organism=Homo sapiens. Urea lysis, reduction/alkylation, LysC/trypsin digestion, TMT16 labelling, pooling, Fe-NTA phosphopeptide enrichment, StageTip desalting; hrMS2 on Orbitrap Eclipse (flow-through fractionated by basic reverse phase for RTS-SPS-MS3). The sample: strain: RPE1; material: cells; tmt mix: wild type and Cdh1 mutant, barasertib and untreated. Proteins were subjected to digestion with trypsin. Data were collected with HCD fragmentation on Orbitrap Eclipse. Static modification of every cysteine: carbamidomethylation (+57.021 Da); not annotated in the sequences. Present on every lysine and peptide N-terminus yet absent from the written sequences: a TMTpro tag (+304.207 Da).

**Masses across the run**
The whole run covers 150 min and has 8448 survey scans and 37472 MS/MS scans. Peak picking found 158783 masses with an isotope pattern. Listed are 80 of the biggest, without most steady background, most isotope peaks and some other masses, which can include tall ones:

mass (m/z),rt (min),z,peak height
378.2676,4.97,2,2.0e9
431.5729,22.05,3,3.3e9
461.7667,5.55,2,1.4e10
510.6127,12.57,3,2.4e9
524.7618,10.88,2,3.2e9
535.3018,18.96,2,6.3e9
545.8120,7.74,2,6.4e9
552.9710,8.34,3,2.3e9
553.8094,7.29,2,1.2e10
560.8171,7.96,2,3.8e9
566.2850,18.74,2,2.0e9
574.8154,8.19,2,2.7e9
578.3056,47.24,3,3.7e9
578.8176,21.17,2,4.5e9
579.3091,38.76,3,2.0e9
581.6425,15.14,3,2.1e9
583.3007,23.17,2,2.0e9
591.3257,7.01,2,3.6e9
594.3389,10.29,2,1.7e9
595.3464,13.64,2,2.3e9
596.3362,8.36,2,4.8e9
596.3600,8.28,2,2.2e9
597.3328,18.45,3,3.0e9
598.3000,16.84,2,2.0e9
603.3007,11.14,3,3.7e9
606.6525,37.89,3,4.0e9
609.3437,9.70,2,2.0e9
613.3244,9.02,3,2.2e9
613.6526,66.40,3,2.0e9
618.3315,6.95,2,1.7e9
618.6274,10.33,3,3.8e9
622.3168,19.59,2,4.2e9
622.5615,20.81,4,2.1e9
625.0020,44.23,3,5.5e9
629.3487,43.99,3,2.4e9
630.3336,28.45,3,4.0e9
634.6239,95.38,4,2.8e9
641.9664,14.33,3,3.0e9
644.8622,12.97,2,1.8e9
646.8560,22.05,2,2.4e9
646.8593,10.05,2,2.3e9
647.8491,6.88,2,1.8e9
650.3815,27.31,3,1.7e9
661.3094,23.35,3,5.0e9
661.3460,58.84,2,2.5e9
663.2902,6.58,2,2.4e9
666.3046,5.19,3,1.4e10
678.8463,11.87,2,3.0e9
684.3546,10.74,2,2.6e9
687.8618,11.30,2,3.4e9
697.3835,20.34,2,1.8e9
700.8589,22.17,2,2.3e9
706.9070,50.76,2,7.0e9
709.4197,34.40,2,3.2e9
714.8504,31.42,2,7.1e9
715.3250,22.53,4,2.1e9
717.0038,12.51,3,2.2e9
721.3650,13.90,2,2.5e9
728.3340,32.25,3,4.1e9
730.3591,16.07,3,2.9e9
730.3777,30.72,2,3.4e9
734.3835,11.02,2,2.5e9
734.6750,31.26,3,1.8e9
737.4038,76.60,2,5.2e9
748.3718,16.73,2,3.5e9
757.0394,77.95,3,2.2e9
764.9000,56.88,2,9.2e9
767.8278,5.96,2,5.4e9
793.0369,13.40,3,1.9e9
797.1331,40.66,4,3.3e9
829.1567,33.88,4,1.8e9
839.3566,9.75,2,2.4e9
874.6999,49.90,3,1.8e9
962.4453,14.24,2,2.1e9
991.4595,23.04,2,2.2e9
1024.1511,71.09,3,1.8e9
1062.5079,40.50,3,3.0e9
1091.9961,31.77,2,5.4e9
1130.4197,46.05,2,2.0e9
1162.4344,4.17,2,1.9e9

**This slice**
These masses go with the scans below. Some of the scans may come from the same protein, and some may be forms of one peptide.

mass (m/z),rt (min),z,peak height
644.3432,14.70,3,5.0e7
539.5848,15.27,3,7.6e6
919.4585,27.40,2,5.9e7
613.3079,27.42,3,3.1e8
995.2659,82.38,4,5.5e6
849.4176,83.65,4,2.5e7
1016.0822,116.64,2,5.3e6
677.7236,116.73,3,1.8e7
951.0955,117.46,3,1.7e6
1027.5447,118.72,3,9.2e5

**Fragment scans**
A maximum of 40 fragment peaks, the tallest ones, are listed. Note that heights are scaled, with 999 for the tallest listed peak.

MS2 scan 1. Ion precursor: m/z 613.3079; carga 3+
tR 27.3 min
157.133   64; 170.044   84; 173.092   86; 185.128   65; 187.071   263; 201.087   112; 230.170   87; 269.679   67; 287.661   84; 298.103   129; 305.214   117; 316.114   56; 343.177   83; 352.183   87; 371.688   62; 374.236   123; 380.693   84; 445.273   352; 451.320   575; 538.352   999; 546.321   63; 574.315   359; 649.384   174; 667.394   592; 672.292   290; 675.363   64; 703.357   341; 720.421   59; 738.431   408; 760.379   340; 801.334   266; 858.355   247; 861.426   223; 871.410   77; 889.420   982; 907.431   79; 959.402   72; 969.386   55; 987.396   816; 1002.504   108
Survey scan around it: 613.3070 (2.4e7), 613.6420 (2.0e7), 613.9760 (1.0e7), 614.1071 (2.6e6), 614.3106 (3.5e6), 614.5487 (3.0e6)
Fragment ions: 451.32 [y1], 538.35 [y2], 269.68 [y2++], 667.39 [y3], 738.43 [y4], 672.29 [b3], 801.33 [b4], 858.36 [b5], 987.40 [b6], 649.38 [y3-H2O], 720.42 [y4-H2O], 445.27 [b2-H3PO4], 574.32 [b3-H3PO4], 703.36 [b4-H3PO4], 760.38 [b5-H3PO4], 889.42 [b6-H3PO4], 969.39 [b6-H2O], 1002.50 [b7-H3PO4], 959.40 [a6], 157.13 [internal LA-CO], 173.09 [internal AE-CO], 185.13 [internal LA], 187.07 [internal EG], 201.09 [internal AE], 298.10 [internal EEG-H2O], 316.11 [internal EEG], 305.21 [tag ion]
Leading candidate: S[Phospho]AEEGELAESK (prob. 99%)
Source protein: 182 kDa tankyrase-1-binding protein (TNKS1BP1, Q9C0C2)

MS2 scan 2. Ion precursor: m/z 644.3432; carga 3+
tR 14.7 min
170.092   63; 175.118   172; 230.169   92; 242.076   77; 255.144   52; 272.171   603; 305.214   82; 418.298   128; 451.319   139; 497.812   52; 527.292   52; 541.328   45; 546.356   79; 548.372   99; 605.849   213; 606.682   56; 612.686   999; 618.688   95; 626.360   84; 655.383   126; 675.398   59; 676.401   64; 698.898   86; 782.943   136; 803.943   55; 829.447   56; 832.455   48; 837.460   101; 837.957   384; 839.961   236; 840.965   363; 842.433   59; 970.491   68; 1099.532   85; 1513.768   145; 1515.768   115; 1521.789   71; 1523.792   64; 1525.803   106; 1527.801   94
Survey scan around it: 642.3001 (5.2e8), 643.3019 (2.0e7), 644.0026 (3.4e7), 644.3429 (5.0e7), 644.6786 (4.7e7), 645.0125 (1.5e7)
Fragment ions: no ion series assigned
Leading candidate: unassigned

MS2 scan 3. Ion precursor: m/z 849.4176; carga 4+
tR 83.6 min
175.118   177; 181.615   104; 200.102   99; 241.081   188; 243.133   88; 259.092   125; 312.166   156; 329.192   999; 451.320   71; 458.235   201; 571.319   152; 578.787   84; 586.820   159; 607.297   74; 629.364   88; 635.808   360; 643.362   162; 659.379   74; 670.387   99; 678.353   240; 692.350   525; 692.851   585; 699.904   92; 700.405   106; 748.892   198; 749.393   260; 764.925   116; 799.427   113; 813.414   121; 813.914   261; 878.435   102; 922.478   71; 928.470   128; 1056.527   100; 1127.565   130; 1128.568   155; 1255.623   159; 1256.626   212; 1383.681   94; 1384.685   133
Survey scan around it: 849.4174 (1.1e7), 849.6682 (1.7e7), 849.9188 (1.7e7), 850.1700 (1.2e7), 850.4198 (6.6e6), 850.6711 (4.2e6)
Fragment ions: 175.12 [y1], 329.19 [y3], 458.24 [y4], 571.32 [y5], 670.39 [y6], 799.43 [y7], 928.47 [y8], 1056.53 [y9], 1127.57 [y10], 1255.62 [y12], 578.79 [b8++], 607.30 [b9++], 635.81 [b10++], 1383.68 [b11], 692.35 [b11++], 748.89 [b12++], 813.41 [b13++], 312.17 [y3-NH3], 659.38 [b3-H2O], 586.82 [b10-H3PO4++], 643.36 [b11-H3PO4++], 699.90 [b12-H3PO4++], 200.10 [internal AQ], 241.08 [internal EE-H2O], 243.13 [internal LE], 259.09 [internal EE], 692.85 [b11++ isotope], 700.41 [b12-H3PO4++ isotope], 749.39 [b12++ isotope], 1128.57 [y10 isotope], 1256.63 [y12 isotope], 1384.69 [b11 isotope]
Leading candidate: RESAAS[Phospho]GLGGLLEEEGAGAGAAQEEVLEPGR (prob. 65%); or RES[Phospho]AASGLGGLLEEEGAGAGAAQEEVLEPGR (prob. 35%)
Same sequence; the site is what is uncertain.
Source protein: 182 kDa tankyrase-1-binding protein (TNKS1BP1, Q9C0C2)

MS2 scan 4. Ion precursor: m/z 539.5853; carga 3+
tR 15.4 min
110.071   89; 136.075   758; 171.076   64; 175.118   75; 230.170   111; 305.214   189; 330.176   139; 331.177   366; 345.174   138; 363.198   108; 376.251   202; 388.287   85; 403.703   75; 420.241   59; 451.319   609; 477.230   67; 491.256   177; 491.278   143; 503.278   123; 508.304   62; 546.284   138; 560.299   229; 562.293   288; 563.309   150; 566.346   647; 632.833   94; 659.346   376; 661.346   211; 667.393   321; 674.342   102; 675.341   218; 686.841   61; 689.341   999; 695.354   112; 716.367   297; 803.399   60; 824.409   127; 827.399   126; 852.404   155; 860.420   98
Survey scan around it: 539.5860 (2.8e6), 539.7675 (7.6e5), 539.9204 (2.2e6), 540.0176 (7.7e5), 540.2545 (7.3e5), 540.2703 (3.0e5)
Fragment ions: 175.12 [y1], 363.20 [y3], 491.26 [y4], 562.29 [y5], 659.35 [y6], 330.18 [y6++], 716.37 [y7], 827.40 [y8-NH3], 675.34 [b3-H3PO4], 803.40 [b4-H3PO4], 860.42 [b5-H3PO4], 305.21 [tag ion]
Leading candidate: WS[Phospho]DQGPAQTSR (prob. 99%)
Source protein: 182 kDa tankyrase-1-binding protein (TNKS1BP1, Q9C0C2)

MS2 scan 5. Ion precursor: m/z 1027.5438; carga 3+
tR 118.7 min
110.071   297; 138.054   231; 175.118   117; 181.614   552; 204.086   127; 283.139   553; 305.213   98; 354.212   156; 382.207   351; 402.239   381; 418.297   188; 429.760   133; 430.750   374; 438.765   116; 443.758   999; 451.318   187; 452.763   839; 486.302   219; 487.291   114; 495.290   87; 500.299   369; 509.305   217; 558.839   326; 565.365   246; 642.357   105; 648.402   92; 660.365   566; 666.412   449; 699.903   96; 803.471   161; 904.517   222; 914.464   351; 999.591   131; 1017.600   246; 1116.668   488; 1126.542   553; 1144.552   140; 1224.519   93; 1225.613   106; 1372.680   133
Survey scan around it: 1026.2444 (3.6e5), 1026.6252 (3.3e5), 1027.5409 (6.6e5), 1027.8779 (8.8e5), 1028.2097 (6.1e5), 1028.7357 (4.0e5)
Fragment ions: 175.12 [y1], 660.37 [y6], 1224.52 [y11], 418.30 [b1], 565.37 [b2], 666.41 [b3], 803.47 [b4], 402.24 [b4++], 904.52 [b5], 452.76 [b5++], 1017.60 [b6], 509.31 [b6++], 1116.67 [b7], 558.84 [b7++], 699.90 [b10++], 642.36 [y6-H2O], 914.46 [y9-H3PO4], 1126.54 [y11-H3PO4], 1225.61 [y12-H3PO4], 1372.68 [y13-H3PO4], 648.40 [b3-H2O], 443.76 [b5-H2O++], 999.59 [b6-H2O], 500.30 [b6-H2O++], 283.14 [internal PGQ], 382.21 [internal VPGQ], 495.29 [internal PGQVL], 110.07 [imm H], 305.21 [tag ion]
Leading candidate: LFTHTIVPGQVLFVPDANS[Phospho]PSSTLR (prob. 95%)
Source protein: Isoform 2 of Nuclear receptor coactivator 7 (NCOA7, Q8NI08-2) (or a close relative)

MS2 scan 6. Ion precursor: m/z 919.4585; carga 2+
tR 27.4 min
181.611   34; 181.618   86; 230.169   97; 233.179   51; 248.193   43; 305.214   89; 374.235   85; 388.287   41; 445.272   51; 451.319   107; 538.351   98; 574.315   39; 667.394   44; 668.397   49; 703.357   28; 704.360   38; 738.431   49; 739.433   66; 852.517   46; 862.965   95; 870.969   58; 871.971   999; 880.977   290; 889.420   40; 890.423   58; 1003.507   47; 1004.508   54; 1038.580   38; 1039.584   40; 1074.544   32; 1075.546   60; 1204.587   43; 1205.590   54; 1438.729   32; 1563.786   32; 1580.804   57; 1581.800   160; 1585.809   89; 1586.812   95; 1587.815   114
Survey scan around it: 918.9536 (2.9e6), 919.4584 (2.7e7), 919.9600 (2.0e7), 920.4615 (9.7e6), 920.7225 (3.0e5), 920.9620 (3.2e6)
The same neutral mass as scan 1, in a different charge state and at about the same time. The peaks in common include scan 1's y1, y2, y3 and y4.
Fragment ions: 451.32 [y1], 538.35 [y2], 667.39 [y3], 738.43 [y4], 445.27 [b2-H3PO4], 574.32 [b3-H3PO4], 703.36 [b4-H3PO4], 889.42 [b6-H3PO4], 305.21 [tag ion]
Leading candidate: S[Phospho]AEEGELAESK (prob. 90%)
Source protein: 182 kDa tankyrase-1-binding protein (TNKS1BP1, Q9C0C2)

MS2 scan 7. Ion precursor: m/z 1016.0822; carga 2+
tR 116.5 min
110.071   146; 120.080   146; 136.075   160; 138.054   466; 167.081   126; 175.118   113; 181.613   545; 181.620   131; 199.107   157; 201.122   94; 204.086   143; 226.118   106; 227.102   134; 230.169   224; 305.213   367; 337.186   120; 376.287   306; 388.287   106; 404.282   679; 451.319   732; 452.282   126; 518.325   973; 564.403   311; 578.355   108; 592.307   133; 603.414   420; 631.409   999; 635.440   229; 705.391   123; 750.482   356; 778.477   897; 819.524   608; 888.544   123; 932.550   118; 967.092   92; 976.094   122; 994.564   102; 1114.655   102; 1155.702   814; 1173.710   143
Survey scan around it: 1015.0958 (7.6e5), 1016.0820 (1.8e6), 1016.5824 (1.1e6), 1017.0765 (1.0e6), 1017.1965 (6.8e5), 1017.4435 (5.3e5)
Fragment ions: 451.32 [y1], 564.40 [y2], 635.44 [y3], 819.52 [y5], 404.28 [b1], 518.33 [b2], 631.41 [b3], 778.48 [b4], 932.55 [b6], 888.54 [y6-H3PO4], 1155.70 [y9-H3PO4], 578.36 [y9-H3PO4++], 1114.66 [b8-H3PO4], 376.29 [a1], 603.41 [a3], 750.48 [a4], 967.09 [prec-H3PO4++], 120.08 [imm F], 305.21 [tag ion]
Leading candidate: VNLFPGLS[Phospho]PSALK (prob. 99%)
Source protein: 182 kDa tankyrase-1-binding protein (TNKS1BP1, Q9C0C2)

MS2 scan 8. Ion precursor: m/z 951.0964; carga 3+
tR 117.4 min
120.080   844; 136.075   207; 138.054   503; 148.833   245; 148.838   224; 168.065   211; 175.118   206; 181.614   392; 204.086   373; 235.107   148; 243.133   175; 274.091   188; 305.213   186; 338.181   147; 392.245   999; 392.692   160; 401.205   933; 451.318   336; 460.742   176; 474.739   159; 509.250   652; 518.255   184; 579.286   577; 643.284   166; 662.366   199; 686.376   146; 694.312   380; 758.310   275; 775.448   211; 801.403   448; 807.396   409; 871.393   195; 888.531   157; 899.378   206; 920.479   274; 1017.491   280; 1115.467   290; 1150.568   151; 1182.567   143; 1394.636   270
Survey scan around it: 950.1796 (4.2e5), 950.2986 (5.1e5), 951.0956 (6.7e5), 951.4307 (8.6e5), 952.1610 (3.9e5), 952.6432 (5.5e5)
Fragment ions: 175.12 [y1], 338.18 [y2], 643.28 [y5], 758.31 [y6], 871.39 [y7], 392.25 [b1], 899.38 [b5], 579.29 [y5-CH4SO], 694.31 [y6-CH4SO], 807.40 [y7-CH4SO], 920.48 [y8-CH4SO], 1150.57 [y10-CH4SO], 1394.64 [y12-CH4SO], 686.38 [b4-H3PO4], 801.40 [b5-H3PO4], 1115.47 [b7-H2O], 1182.57 [b8-H3PO4], 120.08 [imm F], 136.08 [imm Y], 305.21 [tag ion]
Leading candidate: SPS[Phospho]QDFSFIEDTEILDSAM[Oxidation]YR (prob. 85%); or S[Phospho]PSQDFSFIEDTEILDSAM[Oxidation]YR (prob. 5%)
Same sequence; the site is what is uncertain.
Source protein: 182 kDa tankyrase-1-binding protein (TNKS1BP1, Q9C0C2)

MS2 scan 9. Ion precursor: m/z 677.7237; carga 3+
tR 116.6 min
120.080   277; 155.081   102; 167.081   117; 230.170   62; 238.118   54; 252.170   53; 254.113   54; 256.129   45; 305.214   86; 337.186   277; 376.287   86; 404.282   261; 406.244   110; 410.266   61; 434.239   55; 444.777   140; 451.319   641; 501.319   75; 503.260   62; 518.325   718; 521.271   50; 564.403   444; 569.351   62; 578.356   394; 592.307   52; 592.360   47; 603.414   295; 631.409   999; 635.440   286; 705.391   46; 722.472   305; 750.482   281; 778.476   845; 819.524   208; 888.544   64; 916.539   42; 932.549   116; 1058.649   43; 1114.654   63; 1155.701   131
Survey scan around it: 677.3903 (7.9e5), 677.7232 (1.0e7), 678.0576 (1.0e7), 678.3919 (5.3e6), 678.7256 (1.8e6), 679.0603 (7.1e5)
The same neutral mass as scan 7, in a different charge state and at about the same time. Shared peaks include that scan's b2, b3, b4, b6, y1, y2, y3 and y5.
Fragment ions: 451.32 [y1], 564.40 [y2], 635.44 [y3], 722.47 [y4], 819.52 [y5], 410.27 [y5++], 404.28 [b1], 518.33 [b2], 631.41 [b3], 778.48 [b4], 932.55 [b6], 888.54 [y6-H3PO4], 444.78 [y6-H3PO4++], 501.32 [y7-H3PO4++], 1058.65 [y8-H3PO4], 1155.70 [y9-H3PO4], 578.36 [y9-H3PO4++], 1114.65 [b8-H3PO4], 376.29 [a1], 603.41 [a3], 750.48 [a4], 155.08 [internal PG], 238.12 [internal PSA-H2O], 256.13 [internal PSA], 120.08 [imm F], 305.21 [tag ion]
Leading candidate: VNLFPGLS[Phospho]PSALK (prob. 99%)
Source protein: 182 kDa tankyrase-1-binding protein (TNKS1BP1, Q9C0C2)

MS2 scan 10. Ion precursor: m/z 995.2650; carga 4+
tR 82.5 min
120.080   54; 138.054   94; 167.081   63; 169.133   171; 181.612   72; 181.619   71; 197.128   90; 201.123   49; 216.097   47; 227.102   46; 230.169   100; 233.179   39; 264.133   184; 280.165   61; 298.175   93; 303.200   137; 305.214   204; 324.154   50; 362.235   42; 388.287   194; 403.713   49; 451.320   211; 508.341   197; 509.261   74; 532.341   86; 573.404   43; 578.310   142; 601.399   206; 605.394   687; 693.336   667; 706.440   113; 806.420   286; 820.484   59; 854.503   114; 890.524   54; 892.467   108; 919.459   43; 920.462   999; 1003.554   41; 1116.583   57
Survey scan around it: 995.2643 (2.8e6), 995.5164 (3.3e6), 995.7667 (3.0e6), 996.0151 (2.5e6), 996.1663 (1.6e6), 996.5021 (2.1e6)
Fragment ions: 451.32 [y1], 508.34 [y2], 605.39 [y3], 303.20 [y3++], 706.44 [y4], 820.48 [y5], 362.24 [b1], 578.31 [b3], 693.34 [b4], 806.42 [b5], 920.46 [b6], 1116.58 [b8], 1003.55 [b14++], 892.47 [a6], 169.13 [internal PV-CO], 197.13 [internal PV], 201.12 [internal VT], 216.10 [internal NT], 227.10 [internal PE], 280.17 [internal PVT-H2O], 298.18 [internal PVT], 324.15 [internal PPE], 601.40 [internal PAK], 120.08 [imm F], 305.21 [tag ion]
Leading candidate: GTDDLNPVTSTPAKPSS[Phospho]PPPEFSFNTPGK (prob. 50%); or GTDDLNPVTSTPAKPSSPPPEFS[Phospho]FNTPGK (prob. 20%); or GTDDLNPVTSTPAKPS[Phospho]SPPPEFSFNTPGK (prob. 10%)
Same sequence; the site is what is uncertain.
Source protein: Zinc transporter 6 (SLC30A6, Q6NXT4)

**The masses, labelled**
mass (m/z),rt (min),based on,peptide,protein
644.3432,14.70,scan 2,unlabelled,-
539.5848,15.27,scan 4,WS[Phospho]DQGPAQTSR,TNKS1BP1
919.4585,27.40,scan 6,S[Phospho]AEEGELAESK,TNKS1BP1
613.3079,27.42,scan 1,S[Phospho]AEEGELAESK,TNKS1BP1
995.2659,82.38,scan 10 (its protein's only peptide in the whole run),GTDDLNPVTSTPAKPSS[Phospho]PPPEFSFNTPGK (site uncertain),SLC30A6 (rests on one peptide)
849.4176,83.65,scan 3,RESAAS[Phospho]GLGGLLEEEGAGAGAAQEEVLEPGR (site uncertain),TNKS1BP1
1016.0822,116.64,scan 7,VNLFPGLS[Phospho]PSALK,TNKS1BP1
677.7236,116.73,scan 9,VNLFPGLS[Phospho]PSALK,TNKS1BP1
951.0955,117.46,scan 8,SPS[Phospho]QDFSFIEDTEILDSAM[Oxidation]YR (site uncertain),TNKS1BP1
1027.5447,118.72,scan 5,LFTHTIVPGQVLFVPDANS[Phospho]PSSTLR,NCOA7 (or a close relative)

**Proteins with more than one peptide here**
- Scans 1, 3, 4, 6, 7, 8 and 9: 5 peptides of 182 kDa tankyrase-1-binding protein (TNKS1BP1, Q9C0C2). These scans cover residues 1471-1501, 1532-1542, 1552-1572, 1645-1657 and 1666-1676 of its 1729 residues.